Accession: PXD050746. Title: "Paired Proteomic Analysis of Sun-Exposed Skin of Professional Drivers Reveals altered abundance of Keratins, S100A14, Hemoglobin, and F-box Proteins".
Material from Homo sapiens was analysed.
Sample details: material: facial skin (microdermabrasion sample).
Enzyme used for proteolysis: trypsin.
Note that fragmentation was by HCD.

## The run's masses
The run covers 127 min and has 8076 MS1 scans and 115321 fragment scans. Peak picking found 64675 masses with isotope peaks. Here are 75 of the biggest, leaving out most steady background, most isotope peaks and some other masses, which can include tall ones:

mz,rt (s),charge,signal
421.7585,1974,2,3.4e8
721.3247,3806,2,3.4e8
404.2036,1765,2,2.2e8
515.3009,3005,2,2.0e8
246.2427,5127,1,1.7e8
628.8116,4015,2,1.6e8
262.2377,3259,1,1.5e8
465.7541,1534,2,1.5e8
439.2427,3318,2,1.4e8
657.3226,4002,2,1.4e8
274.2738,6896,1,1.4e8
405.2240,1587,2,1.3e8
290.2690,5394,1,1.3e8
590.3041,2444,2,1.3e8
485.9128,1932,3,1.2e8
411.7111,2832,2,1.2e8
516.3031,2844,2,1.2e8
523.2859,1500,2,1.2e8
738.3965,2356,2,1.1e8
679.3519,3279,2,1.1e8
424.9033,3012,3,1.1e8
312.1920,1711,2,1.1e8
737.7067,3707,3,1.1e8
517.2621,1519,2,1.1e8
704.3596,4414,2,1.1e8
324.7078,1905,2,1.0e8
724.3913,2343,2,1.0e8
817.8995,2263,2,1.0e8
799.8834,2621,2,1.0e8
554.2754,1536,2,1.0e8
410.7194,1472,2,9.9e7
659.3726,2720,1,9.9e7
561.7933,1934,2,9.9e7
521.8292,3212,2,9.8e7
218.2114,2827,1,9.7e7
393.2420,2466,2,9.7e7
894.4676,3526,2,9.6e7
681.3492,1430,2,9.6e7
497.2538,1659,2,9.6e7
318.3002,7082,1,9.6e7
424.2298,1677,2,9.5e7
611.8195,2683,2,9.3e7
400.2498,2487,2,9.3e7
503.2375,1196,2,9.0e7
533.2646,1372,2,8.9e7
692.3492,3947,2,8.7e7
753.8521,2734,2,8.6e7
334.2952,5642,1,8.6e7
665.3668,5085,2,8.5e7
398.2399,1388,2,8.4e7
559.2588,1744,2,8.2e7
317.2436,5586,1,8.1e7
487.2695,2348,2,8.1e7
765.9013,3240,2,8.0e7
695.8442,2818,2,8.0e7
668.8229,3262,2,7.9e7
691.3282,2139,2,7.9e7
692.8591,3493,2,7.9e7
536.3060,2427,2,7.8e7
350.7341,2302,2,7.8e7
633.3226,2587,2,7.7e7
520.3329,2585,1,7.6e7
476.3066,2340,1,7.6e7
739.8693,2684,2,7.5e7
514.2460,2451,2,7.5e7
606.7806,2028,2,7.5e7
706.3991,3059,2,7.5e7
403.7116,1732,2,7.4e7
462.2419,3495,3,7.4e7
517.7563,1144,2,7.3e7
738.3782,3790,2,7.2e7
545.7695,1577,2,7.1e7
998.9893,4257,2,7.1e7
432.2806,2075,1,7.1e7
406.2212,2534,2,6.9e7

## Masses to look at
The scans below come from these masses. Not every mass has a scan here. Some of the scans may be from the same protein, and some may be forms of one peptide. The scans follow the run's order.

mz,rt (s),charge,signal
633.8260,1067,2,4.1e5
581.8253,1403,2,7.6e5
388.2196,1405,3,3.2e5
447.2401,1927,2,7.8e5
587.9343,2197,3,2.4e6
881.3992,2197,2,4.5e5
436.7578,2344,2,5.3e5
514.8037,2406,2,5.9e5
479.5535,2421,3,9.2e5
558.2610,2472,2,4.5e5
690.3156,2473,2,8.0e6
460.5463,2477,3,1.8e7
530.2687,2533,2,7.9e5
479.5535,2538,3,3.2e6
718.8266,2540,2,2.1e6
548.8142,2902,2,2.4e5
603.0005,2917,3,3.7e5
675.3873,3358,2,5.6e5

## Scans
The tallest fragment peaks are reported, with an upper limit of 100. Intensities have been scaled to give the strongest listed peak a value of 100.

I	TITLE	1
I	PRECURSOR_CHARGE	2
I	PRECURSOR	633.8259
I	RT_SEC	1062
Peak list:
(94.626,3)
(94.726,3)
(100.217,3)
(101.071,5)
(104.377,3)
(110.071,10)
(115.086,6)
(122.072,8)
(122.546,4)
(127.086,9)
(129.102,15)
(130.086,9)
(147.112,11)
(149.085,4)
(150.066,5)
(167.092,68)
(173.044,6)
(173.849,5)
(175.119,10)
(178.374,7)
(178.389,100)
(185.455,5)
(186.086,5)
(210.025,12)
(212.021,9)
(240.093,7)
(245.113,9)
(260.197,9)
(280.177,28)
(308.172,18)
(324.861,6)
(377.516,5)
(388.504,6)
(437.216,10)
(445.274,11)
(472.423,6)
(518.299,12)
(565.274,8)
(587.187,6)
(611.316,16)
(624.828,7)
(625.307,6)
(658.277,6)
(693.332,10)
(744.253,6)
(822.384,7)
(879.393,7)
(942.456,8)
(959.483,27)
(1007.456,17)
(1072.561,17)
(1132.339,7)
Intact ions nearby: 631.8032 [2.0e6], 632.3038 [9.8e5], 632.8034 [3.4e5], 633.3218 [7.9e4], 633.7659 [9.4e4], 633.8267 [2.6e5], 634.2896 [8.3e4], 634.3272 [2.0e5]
Proposed peptide: H(cam)LEQQEGQLK
Posterior probability: 0.70
Close rivals: (cam)-HLEQQEGQLK (0.20)
Localization is not certain.
Source protein: Involucrin (IVL, P07476)
Fragment annotation (best match):
m/z 101.071: immonium Q
m/z 110.071: immonium H
m/z 129.102: y(1)-H2O
m/z 130.086: y(1)-NH3
m/z 147.112: y(1)
m/z 167.092: a(1)
m/z 186.086: int(GQ)
m/z 260.197: y(2)
m/z 280.177: a(2)
m/z 308.172: b(2)
m/z 437.216: b(3)
m/z 445.274: y(4)
m/z 565.274: b(4)
m/z 624.828: precursor-H2O 2+
m/z 625.307: precursor-NH3 2+
m/z 693.332: b(5)
m/z 822.384: b(6)
m/z 879.393: b(7)
m/z 942.456: y(8)-NH3
m/z 959.483: y(8)
m/z 1007.456: b(8)
m/z 1072.561: y(9)

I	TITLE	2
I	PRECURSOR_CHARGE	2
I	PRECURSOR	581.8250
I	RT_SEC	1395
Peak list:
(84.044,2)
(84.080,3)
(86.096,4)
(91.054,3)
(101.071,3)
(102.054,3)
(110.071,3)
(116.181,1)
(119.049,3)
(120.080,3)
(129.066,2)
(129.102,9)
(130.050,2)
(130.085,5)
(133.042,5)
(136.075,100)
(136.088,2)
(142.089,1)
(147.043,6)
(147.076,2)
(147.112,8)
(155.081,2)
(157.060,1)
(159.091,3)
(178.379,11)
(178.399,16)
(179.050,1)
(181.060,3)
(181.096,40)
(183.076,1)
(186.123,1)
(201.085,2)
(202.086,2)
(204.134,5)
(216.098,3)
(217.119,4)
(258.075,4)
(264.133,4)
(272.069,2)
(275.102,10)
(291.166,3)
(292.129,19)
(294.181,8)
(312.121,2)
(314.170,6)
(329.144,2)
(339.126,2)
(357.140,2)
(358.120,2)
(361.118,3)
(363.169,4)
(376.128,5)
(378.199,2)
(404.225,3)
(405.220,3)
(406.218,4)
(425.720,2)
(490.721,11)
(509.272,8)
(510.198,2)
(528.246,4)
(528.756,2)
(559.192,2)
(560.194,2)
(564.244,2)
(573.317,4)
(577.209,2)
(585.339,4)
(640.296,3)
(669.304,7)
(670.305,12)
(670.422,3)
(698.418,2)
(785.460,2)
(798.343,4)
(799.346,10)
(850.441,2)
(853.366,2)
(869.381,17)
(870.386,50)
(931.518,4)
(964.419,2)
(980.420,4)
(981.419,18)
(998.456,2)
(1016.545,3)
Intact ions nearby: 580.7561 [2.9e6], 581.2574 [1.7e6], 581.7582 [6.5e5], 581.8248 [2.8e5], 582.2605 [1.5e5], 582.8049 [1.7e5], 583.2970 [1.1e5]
Proposed peptide: RIESVLSSSGK
Posterior probability: 0.80
Close rivals: none close
Source protein: Ganglioside GM2 activator (GM2A, P17900), if the peptide is right
Fragment annotation:
m/z 84.044: immonium E-H2O
m/z 84.080: immonium K-NH3
m/z 86.096: immonium L/I
m/z 102.054: immonium E
m/z 129.102: y(1)-H2O
m/z 130.085: y(1)-NH3
m/z 147.112: y(1)
m/z 186.123: y(2)-H2O
m/z 204.134: y(2)
m/z 291.166: y(3)
m/z 378.199: y(4)
m/z 573.317: precursor-NH3 2+
m/z 585.339: b(5)
m/z 670.422: a(6)
m/z 698.418: b(6)
m/z 785.460: b(7)
m/z 1016.545: b(10)

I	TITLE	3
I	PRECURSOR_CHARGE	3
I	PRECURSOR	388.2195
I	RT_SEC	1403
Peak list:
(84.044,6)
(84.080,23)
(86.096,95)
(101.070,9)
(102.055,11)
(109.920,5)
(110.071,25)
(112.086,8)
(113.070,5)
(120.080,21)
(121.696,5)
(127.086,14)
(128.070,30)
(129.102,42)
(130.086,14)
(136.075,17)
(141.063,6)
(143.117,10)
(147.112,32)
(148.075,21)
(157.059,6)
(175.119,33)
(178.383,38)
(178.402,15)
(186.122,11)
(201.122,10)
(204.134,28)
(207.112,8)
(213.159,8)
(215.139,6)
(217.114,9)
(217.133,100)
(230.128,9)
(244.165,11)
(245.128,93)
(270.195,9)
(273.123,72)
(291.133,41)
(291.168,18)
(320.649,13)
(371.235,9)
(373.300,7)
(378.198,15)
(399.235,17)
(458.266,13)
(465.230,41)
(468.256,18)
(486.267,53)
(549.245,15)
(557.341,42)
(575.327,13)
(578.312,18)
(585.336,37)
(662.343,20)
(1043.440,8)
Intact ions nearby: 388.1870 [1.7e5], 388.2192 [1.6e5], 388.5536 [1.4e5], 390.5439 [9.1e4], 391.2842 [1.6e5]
Proposed peptide: RIESVLSSSGK
Posterior probability: 0.99
Close rivals: none close
Source protein: Ganglioside GM2 activator (GM2A, P17900)
Fragment annotation:
m/z 84.044: immonium E-H2O
m/z 84.080: immonium K-NH3
m/z 86.096: immonium L/I
m/z 102.055: immonium E
m/z 112.086: immonium R-NH3
m/z 127.086: b(2)-NH3 2+
m/z 129.102: y(1)-H2O
m/z 130.086: y(1)-NH3
m/z 147.112: y(1)
m/z 186.122: y(2)-H2O
m/z 204.134: y(2)
m/z 270.195: b(2)
m/z 291.168: y(3)
m/z 371.235: a(3)
m/z 378.198: y(4)
m/z 399.235: b(3)
m/z 465.230: y(5)
m/z 468.256: b(4)-H2O
m/z 486.267: b(4)
m/z 557.341: a(5)
m/z 578.312: y(6)
m/z 585.336: b(5)

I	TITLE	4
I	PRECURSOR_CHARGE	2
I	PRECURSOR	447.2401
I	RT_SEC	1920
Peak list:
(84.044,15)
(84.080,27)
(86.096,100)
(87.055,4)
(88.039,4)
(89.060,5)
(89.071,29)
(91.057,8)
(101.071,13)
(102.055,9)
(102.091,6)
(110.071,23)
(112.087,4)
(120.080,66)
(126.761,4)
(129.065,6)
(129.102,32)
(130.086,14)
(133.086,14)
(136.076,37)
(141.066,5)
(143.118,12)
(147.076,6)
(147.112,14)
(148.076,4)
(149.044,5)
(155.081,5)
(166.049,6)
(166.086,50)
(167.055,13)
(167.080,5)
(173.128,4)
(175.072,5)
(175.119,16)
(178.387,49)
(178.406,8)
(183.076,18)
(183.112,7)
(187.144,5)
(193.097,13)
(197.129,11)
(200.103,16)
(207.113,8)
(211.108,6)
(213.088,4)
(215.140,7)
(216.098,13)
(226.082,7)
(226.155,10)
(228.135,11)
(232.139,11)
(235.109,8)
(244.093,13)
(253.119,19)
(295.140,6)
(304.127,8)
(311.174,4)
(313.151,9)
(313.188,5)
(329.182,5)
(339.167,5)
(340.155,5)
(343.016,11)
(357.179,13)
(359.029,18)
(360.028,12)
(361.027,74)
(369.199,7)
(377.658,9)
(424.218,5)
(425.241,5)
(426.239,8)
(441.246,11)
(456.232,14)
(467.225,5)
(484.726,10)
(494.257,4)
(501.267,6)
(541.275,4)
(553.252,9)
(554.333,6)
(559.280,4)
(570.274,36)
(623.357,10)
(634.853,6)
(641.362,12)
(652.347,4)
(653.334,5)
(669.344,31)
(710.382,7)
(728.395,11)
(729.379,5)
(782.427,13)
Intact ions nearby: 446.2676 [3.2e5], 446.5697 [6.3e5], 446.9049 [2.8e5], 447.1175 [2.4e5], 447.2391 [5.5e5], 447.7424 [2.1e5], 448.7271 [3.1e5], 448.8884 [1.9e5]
Proposed peptide: KPSQLSSF
Posterior probability: 0.98
Close rivals: none close
Source protein: Ganglioside GM2 activator (GM2A, P17900)
Fragment annotation:
m/z 84.044: immonium Q-NH3
m/z 84.080: immonium K-NH3
m/z 86.096: immonium L/I
m/z 101.071: immonium Q
m/z 120.080: immonium F
m/z 148.076: y(1)-H2O
m/z 166.086: y(1)
m/z 226.155: b(2)
m/z 235.109: y(2)-H2O
m/z 253.119: y(2)
m/z 295.140: int(PSQ-H2O)
m/z 311.174: int(SQL-H2O)
m/z 313.151: int(PSQ)
m/z 313.188: b(3)
m/z 329.182: int(SQL)
m/z 340.155: y(3)
m/z 424.218: b(4)-NH3
m/z 441.246: b(4)
m/z 554.333: b(5)
m/z 623.357: b(6)-H2O
m/z 641.362: b(6)
m/z 710.382: b(7)-H2O
m/z 728.395: b(7)

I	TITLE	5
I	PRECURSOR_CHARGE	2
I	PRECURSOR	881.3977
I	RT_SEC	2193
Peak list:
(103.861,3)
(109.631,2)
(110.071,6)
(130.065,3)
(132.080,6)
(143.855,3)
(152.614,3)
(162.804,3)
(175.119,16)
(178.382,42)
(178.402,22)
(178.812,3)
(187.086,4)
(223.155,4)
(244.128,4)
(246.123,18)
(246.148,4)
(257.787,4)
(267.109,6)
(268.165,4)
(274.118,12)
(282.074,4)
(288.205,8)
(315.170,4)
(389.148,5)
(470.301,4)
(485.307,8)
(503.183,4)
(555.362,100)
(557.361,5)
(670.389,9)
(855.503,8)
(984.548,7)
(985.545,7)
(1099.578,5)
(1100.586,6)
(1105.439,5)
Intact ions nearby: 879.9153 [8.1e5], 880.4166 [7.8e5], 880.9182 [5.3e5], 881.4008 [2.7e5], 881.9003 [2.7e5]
Proposed peptide: SWDNC(cam)DEGKDPAVIR
Posterior probability: 0.99
Close rivals: none close
Source protein: Ganglioside GM2 activator (GM2A, P17900)
Fragment annotation:
m/z 175.119: y(1)
m/z 244.128: int(KD)
m/z 246.123: a(2)
m/z 268.165: int(PAV)
m/z 274.118: b(2)
m/z 288.205: y(2)
m/z 389.148: b(3)
m/z 503.183: b(4)
m/z 555.362: y(5)
m/z 670.389: y(6)
m/z 855.503: y(8)
m/z 984.548: y(9)
m/z 985.545: y(9) iso1
m/z 1099.578: y(10)
m/z 1100.586: y(10) iso1

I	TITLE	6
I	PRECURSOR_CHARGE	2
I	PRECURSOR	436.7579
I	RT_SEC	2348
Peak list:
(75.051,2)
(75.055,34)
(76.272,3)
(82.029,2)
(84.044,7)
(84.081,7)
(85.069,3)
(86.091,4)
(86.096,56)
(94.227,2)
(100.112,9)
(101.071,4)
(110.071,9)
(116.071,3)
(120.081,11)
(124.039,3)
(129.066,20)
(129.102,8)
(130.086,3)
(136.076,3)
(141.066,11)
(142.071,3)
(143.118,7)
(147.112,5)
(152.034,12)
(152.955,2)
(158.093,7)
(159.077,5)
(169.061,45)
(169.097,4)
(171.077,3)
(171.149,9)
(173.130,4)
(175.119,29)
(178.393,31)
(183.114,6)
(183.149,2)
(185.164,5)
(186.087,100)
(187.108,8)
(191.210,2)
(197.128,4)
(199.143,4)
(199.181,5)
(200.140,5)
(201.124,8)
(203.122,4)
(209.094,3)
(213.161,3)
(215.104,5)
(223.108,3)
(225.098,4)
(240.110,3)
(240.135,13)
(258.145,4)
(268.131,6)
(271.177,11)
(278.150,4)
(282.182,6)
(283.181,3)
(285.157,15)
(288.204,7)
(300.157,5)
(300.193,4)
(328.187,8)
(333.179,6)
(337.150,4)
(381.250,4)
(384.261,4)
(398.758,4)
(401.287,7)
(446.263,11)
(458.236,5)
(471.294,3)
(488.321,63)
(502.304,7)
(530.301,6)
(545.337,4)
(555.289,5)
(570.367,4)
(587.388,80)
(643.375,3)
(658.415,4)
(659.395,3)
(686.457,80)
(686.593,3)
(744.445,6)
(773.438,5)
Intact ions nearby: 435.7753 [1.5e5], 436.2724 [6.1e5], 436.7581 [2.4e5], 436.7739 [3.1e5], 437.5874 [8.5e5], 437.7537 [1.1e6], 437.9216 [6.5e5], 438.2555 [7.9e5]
Proposed peptide: VDLVLE(cam)K
Posterior probability: 0.40
Close rivals: none close
Source protein: Ganglioside GM2 activator (GM2A, P17900), if the peptide is right
Fragment annotation:
m/z 84.081: immonium K-NH3
m/z 86.096: immonium L/I
m/z 129.102: y(1)-H2O
m/z 130.086: y(1)-NH3
m/z 147.112: y(1)
m/z 187.108: a(2)
m/z 215.104: b(2)
m/z 300.193: a(3)
m/z 328.187: b(3)
m/z 333.179: y(2)
m/z 446.263: y(3)
m/z 545.337: y(4)
m/z 658.415: y(5)
m/z 773.438: y(6)

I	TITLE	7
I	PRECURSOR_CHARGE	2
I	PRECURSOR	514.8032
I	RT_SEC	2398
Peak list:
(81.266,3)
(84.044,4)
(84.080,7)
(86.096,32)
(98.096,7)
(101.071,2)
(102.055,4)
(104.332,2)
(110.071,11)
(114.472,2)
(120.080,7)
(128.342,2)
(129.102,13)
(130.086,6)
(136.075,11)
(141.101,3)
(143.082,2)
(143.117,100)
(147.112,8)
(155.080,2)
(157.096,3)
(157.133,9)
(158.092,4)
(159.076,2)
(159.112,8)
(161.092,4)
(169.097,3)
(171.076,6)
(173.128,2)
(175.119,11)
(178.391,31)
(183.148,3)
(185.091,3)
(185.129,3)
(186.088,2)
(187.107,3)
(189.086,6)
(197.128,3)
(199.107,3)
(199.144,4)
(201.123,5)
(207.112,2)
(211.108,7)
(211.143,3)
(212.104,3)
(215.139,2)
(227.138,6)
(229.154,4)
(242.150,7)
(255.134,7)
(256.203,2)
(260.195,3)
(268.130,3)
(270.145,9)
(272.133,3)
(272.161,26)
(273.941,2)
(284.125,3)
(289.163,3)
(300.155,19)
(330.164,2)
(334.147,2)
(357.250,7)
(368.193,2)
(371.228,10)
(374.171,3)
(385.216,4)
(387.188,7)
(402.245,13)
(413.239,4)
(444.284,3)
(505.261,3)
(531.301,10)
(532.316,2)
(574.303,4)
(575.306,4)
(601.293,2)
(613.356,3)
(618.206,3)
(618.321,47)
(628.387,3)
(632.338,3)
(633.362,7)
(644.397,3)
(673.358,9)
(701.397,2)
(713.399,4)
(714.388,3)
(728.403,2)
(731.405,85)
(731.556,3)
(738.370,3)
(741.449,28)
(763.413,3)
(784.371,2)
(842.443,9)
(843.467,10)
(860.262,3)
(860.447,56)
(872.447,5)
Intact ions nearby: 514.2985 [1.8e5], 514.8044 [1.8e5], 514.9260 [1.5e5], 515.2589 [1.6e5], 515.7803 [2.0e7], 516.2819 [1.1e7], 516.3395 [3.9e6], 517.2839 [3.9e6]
Proposed peptide: TSVPLSSPLK
Posterior probability: 0.95
Close rivals: none close
Source protein: Ganglioside GM2 activator (GM2A, P17900)
Fragment annotation:
m/z 84.080: immonium K-NH3
m/z 86.096: immonium L/I
m/z 129.102: y(1)-H2O
m/z 130.086: y(1)-NH3
m/z 147.112: y(1)
m/z 161.092: a(2)
m/z 171.076: b(2)-H2O
m/z 189.086: b(2)
m/z 260.195: y(2)
m/z 270.145: b(3)-H2O
m/z 357.250: y(3)
m/z 371.228: y(7) 2+
m/z 444.284: y(4)
m/z 644.397: y(6)
m/z 741.449: y(7)

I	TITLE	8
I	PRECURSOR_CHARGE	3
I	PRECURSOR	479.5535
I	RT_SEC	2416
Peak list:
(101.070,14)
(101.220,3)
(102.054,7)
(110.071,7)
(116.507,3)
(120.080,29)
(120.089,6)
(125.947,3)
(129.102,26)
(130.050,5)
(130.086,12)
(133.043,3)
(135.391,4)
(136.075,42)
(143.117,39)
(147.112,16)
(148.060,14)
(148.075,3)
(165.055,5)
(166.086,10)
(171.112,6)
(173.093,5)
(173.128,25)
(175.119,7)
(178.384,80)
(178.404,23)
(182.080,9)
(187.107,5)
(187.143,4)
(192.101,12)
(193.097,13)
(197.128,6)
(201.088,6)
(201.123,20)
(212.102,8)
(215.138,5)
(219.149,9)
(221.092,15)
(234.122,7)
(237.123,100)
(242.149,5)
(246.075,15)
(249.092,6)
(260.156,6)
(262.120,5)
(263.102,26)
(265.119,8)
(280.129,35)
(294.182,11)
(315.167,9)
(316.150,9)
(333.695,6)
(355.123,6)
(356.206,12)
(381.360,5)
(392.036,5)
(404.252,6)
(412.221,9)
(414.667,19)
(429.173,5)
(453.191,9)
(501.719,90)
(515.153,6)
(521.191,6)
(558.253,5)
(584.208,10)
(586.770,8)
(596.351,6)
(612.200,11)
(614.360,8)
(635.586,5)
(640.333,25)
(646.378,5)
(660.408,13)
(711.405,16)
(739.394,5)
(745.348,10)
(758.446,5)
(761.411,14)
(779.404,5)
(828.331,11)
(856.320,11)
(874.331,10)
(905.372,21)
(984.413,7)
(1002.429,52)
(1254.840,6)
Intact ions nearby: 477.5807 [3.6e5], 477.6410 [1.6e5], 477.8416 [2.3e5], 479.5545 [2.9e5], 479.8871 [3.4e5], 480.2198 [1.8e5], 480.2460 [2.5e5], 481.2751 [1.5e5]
Proposed peptide: TYGLPC(cam)H(cam)C(cam)PFK
Posterior probability: 0.75
Close rivals: none close
Source protein: Ganglioside GM2 activator (GM2A, P17900), if the peptide is right
Fragment annotation:
m/z 110.071: immonium H
m/z 120.080: immonium F
m/z 129.102: y(1)-H2O
m/z 130.086: y(1)-NH3
m/z 133.043: immonium C(cam)
m/z 136.075: immonium Y
m/z 147.112: y(1)
m/z 237.123: a(2)
m/z 265.119: b(2)
m/z 294.182: y(2)
m/z 453.191: y(6) 2+
m/z 501.719: y(7) 2+
m/z 558.253: y(8) 2+
m/z 586.770: y(9) 2+
m/z 612.200: int(PC(cam)H(cam)C(cam))
m/z 745.348: y(5)
m/z 856.320: int(PC(cam)H(cam)C(cam)PF)
m/z 905.372: y(6)
m/z 1002.429: y(7)

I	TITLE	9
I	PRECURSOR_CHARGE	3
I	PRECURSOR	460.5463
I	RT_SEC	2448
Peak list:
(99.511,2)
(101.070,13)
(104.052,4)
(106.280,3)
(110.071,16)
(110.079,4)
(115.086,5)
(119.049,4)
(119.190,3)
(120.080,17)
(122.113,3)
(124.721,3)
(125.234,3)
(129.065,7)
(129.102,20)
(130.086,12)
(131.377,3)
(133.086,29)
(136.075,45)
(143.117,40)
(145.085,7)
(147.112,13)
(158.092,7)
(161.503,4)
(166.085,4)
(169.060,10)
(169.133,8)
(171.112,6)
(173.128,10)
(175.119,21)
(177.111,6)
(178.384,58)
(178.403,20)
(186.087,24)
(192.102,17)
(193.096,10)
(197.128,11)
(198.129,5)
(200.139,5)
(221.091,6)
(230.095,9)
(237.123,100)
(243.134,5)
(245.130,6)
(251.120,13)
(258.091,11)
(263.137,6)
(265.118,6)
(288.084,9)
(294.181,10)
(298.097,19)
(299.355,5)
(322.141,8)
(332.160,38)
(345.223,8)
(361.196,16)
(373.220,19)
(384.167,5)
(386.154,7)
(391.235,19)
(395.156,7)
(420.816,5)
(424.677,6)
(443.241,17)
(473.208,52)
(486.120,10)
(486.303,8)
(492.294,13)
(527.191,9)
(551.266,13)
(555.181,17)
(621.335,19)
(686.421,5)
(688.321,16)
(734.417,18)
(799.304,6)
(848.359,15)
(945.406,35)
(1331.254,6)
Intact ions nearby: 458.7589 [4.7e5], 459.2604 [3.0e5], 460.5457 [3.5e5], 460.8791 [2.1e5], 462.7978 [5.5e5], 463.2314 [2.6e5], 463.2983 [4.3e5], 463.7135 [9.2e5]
Proposed peptide: TYGLPC(cam)HC(cam)PFK
Posterior probability: 0.99
Close rivals: none close
Source protein: Ganglioside GM2 activator (GM2A, P17900)
Fragment annotation:
m/z 110.071: immonium H
m/z 120.080: immonium F
m/z 129.102: y(1)-H2O
m/z 130.086: y(1)-NH3
m/z 136.075: immonium Y
m/z 147.112: y(1)
m/z 237.123: a(2)
m/z 265.118: b(2)
m/z 294.181: y(2)
m/z 322.141: b(3)
m/z 373.220: y(3)-H2O
m/z 391.235: y(3)
m/z 424.677: y(6) 2+
m/z 473.208: y(7) 2+
m/z 551.266: y(4)
m/z 555.181: int(PC(cam)HC(cam))
m/z 688.321: y(5)
m/z 799.304: int(PC(cam)HC(cam)PF)
m/z 848.359: y(6)
m/z 945.406: y(7)

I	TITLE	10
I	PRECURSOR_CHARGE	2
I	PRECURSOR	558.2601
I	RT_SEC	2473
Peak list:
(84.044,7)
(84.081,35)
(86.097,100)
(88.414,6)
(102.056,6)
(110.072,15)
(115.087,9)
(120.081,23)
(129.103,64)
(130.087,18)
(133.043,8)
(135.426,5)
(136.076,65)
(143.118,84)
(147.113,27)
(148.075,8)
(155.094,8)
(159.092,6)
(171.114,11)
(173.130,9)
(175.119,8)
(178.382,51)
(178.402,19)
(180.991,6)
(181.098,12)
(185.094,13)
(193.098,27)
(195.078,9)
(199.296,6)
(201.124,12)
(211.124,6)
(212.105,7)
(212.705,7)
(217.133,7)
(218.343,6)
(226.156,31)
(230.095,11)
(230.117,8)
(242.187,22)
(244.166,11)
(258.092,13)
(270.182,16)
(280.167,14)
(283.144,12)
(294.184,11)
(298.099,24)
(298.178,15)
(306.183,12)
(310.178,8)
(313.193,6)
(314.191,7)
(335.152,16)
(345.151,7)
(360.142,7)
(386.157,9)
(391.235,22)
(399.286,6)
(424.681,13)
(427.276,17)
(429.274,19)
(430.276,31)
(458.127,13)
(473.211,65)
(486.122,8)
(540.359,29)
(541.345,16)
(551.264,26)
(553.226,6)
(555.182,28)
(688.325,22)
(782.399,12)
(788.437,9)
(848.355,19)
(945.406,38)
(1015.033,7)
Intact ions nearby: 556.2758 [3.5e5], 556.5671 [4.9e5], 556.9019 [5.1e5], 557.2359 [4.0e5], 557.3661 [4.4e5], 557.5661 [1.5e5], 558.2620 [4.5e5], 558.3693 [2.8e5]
Relative to scan 9, the neutral mass is about 264.11 Da lighter. Recurring here: scan 9's y(2), y(3), y(4), y(5), y(6), y(6) 2+, y(7) and y(7) 2+.
Proposed peptide: GLPC(cam)HC(cam)PFK
Posterior probability: 0.99
Close rivals: none close
Source protein: Ganglioside GM2 activator (GM2A, P17900)
Fragment annotation:
m/z 84.081: immonium K-NH3
m/z 86.097: immonium L/I
m/z 110.072: immonium H
m/z 120.081: immonium F
m/z 129.103: y(1)-H2O
m/z 130.087: y(1)-NH3
m/z 133.043: immonium C(cam)
m/z 143.118: a(2)
m/z 147.113: y(1)
m/z 171.114: b(2)
m/z 294.184: y(2)
m/z 391.235: y(3)
m/z 424.681: y(6) 2+
m/z 458.127: int(C(cam)HC(cam))
m/z 473.211: y(7) 2+
m/z 551.264: y(4)
m/z 555.182: int(PC(cam)HC(cam))
m/z 688.325: y(5)
m/z 848.355: y(6)
m/z 945.406: y(7)

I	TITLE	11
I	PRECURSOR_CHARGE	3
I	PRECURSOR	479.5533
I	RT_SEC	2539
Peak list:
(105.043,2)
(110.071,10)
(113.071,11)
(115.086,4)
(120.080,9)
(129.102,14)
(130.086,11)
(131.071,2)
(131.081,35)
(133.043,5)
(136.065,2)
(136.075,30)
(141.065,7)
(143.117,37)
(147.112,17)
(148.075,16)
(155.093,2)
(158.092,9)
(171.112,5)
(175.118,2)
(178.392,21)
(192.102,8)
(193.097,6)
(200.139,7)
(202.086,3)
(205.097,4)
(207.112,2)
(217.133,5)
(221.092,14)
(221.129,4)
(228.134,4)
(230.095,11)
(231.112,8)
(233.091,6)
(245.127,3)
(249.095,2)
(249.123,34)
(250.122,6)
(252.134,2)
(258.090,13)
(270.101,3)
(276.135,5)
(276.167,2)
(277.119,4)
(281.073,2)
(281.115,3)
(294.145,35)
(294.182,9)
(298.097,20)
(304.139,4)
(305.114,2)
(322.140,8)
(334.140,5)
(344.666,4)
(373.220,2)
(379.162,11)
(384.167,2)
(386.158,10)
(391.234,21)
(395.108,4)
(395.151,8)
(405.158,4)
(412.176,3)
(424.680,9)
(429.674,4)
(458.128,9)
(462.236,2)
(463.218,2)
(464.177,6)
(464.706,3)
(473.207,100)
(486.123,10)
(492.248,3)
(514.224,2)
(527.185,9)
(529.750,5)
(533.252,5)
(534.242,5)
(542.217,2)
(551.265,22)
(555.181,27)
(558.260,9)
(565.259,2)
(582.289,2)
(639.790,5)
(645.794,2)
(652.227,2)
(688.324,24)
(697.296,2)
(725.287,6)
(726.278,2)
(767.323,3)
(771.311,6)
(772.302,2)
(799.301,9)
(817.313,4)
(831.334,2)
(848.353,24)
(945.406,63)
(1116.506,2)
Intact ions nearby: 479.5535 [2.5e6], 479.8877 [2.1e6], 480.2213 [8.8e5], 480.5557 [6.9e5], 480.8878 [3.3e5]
Relative to scan 9, the neutral mass is about 57.02 Da heavier. Recurring here: scan 9's y(2), y(3), y(4), y(5), y(6), y(6) 2+, y(7) and y(7) 2+. Moved by the same mass: scan 9's b(2) to 322.140, b(3) to 379.162.
Proposed peptide: (cam)-TYGLPC(cam)HC(cam)PFK
Posterior probability: 0.90
Close rivals: none close
Source protein: Ganglioside GM2 activator (GM2A, P17900)
Fragment annotation:
m/z 110.071: immonium H
m/z 120.080: immonium F
m/z 129.102: y(1)-H2O
m/z 130.086: y(1)-NH3
m/z 131.081: a(1)
m/z 133.043: immonium C(cam)
m/z 136.075: immonium Y
m/z 143.117: int(GL-CO)
m/z 147.112: y(1)
m/z 171.112: int(GL)
m/z 193.097: int(YG-CO)
m/z 217.133: int(PF-CO)
m/z 221.092: int(YG)
m/z 230.095: int(PC(cam)-CO)
m/z 245.127: int(PF)
m/z 258.090: int(PC(cam))
m/z 270.101: int(C(cam)H-CO)
m/z 276.135: y(4) 2+
m/z 294.145: a(2)
m/z 294.182: y(2)
m/z 298.097: int(C(cam)H)
m/z 322.140: b(2)
m/z 344.666: y(5) 2+
m/z 373.220: y(3)-H2O
m/z 379.162: b(3)
m/z 391.234: y(3)
m/z 395.151: int(PC(cam)H)
m/z 405.158: int(C(cam)PF)
m/z 424.680: y(6) 2+
m/z 458.128: int(C(cam)HC(cam))
m/z 473.207: y(7) 2+
m/z 492.248: b(4)
m/z 529.750: y(8) 2+
m/z 533.252: y(4)-H2O
m/z 534.242: y(4)-NH3
m/z 542.217: int(HC(cam)PF)
m/z 551.265: y(4)
m/z 555.181: int(PC(cam)HC(cam))
m/z 558.260: y(9) 2+
m/z 639.790: y(10) 2+
m/z 688.324: y(5)
m/z 799.301: int(PC(cam)HC(cam)PF)
m/z 831.334: y(6)-NH3
m/z 848.353: y(6)
m/z 945.406: y(7)

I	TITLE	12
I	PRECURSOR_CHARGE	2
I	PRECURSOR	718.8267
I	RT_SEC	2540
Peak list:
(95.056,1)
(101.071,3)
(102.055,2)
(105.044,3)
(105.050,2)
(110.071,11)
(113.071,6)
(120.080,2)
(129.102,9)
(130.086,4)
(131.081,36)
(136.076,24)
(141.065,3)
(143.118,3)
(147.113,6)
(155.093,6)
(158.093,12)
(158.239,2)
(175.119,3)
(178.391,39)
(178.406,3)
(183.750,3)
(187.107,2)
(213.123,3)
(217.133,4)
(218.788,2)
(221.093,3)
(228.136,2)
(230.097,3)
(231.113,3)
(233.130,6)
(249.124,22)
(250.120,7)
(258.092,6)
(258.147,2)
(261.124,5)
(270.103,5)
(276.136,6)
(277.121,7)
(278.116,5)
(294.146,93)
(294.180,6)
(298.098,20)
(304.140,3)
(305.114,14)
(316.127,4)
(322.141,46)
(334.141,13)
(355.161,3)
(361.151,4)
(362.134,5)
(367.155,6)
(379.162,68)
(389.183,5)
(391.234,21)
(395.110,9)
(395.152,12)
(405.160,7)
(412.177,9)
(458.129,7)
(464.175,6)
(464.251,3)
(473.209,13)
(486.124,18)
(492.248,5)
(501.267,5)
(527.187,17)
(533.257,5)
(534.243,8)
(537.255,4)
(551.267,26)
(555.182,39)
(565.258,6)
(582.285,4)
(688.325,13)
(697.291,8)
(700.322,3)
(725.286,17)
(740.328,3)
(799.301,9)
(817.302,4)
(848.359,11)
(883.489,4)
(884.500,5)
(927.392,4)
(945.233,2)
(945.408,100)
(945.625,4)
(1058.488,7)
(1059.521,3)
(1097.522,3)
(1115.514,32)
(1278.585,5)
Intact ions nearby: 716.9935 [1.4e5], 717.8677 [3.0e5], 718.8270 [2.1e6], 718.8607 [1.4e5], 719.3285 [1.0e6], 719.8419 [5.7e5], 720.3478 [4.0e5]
Same neutral mass as scan 11, at another charge and at about the same time. The peaks in common include scan 11's y(1), y(2), y(3), y(4), y(5), y(6), y(7) and y(7) 2+.
Proposed peptide: (cam)-TYGLPC(cam)HC(cam)PFK
Posterior probability: 0.75
Close rivals: none close
Source protein: Ganglioside GM2 activator (GM2A, P17900), if the peptide is right
Fragment annotation:
m/z 110.071: immonium H
m/z 120.080: immonium F
m/z 129.102: y(1)-H2O
m/z 130.086: y(1)-NH3
m/z 131.081: a(1)
m/z 136.076: immonium Y
m/z 147.113: y(1)
m/z 221.093: int(YG)
m/z 230.097: int(PC(cam)-CO)
m/z 258.092: int(PC(cam))
m/z 270.103: int(C(cam)H-CO)
m/z 294.146: a(2)
m/z 294.180: y(2)
m/z 298.098: int(C(cam)H)
m/z 322.141: b(2)
m/z 361.151: b(3)-H2O
m/z 379.162: b(3)
m/z 391.234: y(3)
m/z 395.152: int(PC(cam)H)
m/z 405.160: int(C(cam)PF)
m/z 458.129: int(C(cam)HC(cam))
m/z 464.251: a(4)
m/z 473.209: y(7) 2+
m/z 492.248: b(4)
m/z 533.257: y(4)-H2O
m/z 534.243: y(4)-NH3
m/z 551.267: y(4)
m/z 555.182: int(PC(cam)HC(cam))
m/z 688.325: y(5)
m/z 799.301: int(PC(cam)HC(cam)PF)
m/z 848.359: y(6)
m/z 945.408: y(7)
m/z 1058.488: y(8)
m/z 1115.514: y(9)
m/z 1278.585: y(10)

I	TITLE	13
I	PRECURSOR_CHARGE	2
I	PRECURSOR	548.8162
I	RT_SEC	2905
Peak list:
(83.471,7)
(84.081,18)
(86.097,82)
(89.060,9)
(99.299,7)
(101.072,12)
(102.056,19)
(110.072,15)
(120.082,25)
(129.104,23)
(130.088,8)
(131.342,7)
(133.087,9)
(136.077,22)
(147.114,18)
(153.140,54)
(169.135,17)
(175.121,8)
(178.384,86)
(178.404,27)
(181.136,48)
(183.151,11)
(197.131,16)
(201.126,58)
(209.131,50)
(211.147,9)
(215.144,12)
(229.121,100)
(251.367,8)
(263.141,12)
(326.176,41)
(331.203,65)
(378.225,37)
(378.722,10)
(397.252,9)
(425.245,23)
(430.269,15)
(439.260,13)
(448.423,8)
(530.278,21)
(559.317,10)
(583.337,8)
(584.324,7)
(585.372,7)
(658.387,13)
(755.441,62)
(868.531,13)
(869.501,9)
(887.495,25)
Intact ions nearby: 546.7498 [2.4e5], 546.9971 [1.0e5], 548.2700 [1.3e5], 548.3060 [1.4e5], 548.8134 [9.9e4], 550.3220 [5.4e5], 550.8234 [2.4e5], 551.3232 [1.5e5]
Proposed peptide: VELPVEVPSK
Posterior probability: 0.99
Close rivals: none close
Source protein: Involucrin (IVL, P07476)
Fragment annotation:
m/z 84.081: immonium K-NH3
m/z 86.097: immonium L/I
m/z 102.056: immonium E
m/z 129.104: y(1)-H2O
m/z 130.088: y(1)-NH3
m/z 147.114: y(1)
m/z 169.135: int(PV-CO)
m/z 183.151: int(LP-CO)
m/z 197.131: int(PV)
m/z 201.126: a(2)
m/z 211.147: int(LP)
m/z 229.121: b(2)
m/z 326.176: int(PVE)
m/z 331.203: y(3)
m/z 378.225: y(7) 2+
m/z 425.245: int(PVEV)
m/z 430.269: y(4)
m/z 439.260: b(4)
m/z 559.317: y(5)
m/z 658.387: y(6)
m/z 755.441: y(7)
m/z 868.531: y(8)

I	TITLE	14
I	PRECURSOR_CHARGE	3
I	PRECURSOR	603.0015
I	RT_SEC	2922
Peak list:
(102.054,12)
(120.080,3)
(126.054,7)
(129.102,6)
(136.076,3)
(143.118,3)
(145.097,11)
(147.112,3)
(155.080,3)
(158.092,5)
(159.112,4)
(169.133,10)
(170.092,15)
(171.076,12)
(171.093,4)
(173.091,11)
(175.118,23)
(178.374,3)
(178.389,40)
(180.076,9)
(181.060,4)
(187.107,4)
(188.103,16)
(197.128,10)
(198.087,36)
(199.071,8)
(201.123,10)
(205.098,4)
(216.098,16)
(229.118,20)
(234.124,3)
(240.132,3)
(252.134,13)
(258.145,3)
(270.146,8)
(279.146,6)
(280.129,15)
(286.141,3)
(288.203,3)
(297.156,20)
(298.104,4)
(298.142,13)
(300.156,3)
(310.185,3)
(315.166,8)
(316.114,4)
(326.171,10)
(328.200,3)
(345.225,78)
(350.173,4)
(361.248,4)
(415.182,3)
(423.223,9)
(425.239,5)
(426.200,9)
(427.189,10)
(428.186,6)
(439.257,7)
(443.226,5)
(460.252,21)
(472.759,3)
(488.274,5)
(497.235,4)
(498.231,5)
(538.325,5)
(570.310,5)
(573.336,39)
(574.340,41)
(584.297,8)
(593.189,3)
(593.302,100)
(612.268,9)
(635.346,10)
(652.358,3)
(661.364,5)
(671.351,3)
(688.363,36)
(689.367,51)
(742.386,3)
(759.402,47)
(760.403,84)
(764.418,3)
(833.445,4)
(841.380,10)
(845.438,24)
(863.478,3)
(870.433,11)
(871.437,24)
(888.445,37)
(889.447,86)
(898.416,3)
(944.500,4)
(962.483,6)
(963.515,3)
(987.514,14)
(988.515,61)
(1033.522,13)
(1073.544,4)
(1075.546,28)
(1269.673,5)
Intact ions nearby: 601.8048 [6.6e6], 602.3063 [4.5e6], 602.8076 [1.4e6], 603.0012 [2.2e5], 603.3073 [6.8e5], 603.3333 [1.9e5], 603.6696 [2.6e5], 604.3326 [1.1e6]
Proposed peptide: VPVELPVEVPSKQEEK
Posterior probability: 0.90
Close rivals: none close
Source protein: Involucrin (IVL, P07476)
Fragment annotation:
m/z 102.054: immonium E
m/z 129.102: y(1)-H2O
m/z 147.112: y(1)
m/z 169.133: a(2)
m/z 197.128: b(2)
m/z 258.145: y(2)-H2O
m/z 423.223: y(7) 2+
m/z 425.239: b(4)
m/z 472.759: y(8) 2+
m/z 538.325: b(5)
m/z 635.346: y(11) 2+
m/z 661.364: y(5)
m/z 845.438: y(7)
m/z 863.478: b(8)
m/z 944.500: y(8)
m/z 1073.544: y(9)
m/z 1269.673: y(11)

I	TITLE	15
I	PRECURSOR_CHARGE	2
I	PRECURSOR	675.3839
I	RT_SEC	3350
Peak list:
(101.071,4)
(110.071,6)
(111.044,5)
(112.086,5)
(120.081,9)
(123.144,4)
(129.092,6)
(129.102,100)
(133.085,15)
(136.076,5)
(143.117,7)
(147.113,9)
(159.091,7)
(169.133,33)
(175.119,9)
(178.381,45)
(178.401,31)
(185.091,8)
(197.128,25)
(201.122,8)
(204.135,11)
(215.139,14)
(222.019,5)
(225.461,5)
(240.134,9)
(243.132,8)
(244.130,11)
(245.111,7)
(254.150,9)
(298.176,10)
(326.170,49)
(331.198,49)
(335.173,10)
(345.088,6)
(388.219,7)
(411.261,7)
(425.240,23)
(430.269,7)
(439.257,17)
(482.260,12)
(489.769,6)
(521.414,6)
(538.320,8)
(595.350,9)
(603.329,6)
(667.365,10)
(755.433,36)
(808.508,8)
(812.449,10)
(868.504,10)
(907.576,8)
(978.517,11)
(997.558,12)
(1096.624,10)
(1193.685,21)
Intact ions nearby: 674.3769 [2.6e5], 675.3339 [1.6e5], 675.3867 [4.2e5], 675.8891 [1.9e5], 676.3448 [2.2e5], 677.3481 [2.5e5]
Against scan 13, this peptide measures about 253.14 Da heavier. Shared peaks include scan 13's y(1), y(3), y(4) and y(7). Moved by the same mass: that scan's b(2) to 482.260 (b(4) here).
Proposed peptide: (cam)-VPVELPVEVPSK
Posterior probability: 0.85
Close rivals: none close
Source protein: Involucrin (IVL, P07476)
Fragment annotation:
m/z 129.102: a(1)
m/z 147.113: y(1)
m/z 254.150: b(2)
m/z 326.170: int(PVE)
m/z 331.198: y(3)
m/z 425.240: int(PVEV)
m/z 430.269: y(4)
m/z 439.257: int(PVEL)
m/z 482.260: b(4)
m/z 595.350: b(5)
m/z 755.433: y(7)
m/z 868.504: y(8)
m/z 997.558: y(9)
m/z 1096.624: y(10)
m/z 1193.685: y(11)

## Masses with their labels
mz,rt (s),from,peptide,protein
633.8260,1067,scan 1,H(cam)LEQQEGQLK (site uncertain),IVL
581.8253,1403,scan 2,RIESVLSSSGK (uncertain),"GM2A, if the peptide is right"
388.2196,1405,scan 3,RIESVLSSSGK,GM2A
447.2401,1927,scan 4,KPSQLSSF,GM2A
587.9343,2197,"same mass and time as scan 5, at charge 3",SWDNC(cam)DEGKDPAVIR,GM2A
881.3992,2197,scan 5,SWDNC(cam)DEGKDPAVIR,GM2A
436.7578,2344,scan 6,VDLVLE(cam)K (only a guess),"GM2A, if the peptide is right"
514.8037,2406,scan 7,TSVPLSSPLK,GM2A
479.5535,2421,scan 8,TYGLPC(cam)H(cam)C(cam)PFK (uncertain),"GM2A, if the peptide is right"
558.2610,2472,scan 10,GLPC(cam)HC(cam)PFK,GM2A
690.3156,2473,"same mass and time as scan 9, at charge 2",TYGLPC(cam)HC(cam)PFK,GM2A
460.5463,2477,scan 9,TYGLPC(cam)HC(cam)PFK,GM2A
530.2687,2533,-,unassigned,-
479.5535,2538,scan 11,(cam)-TYGLPC(cam)HC(cam)PFK,GM2A
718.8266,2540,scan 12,(cam)-TYGLPC(cam)HC(cam)PFK (uncertain),"GM2A, if the peptide is right"
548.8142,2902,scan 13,VELPVEVPSK,IVL
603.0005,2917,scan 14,VPVELPVEVPSKQEEK,IVL
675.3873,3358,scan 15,(cam)-VPVELPVEVPSK,IVL

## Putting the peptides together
- Scans 1, 13, 14 and 15: 4 peptides of Involucrin (IVL, P07476). These scans cover residues 47-62 and 165-174 of its 585 residues.
- Scans 3, 4, 5, 7, 9, 10 and 11: 6 peptides of Ganglioside GM2 activator (GM2A, P17900). These scans cover residues 27-49, 72-81, 131-141 and 169-179 of its 193 residues. Scans 2, 6, 8 and 12 may belong here too.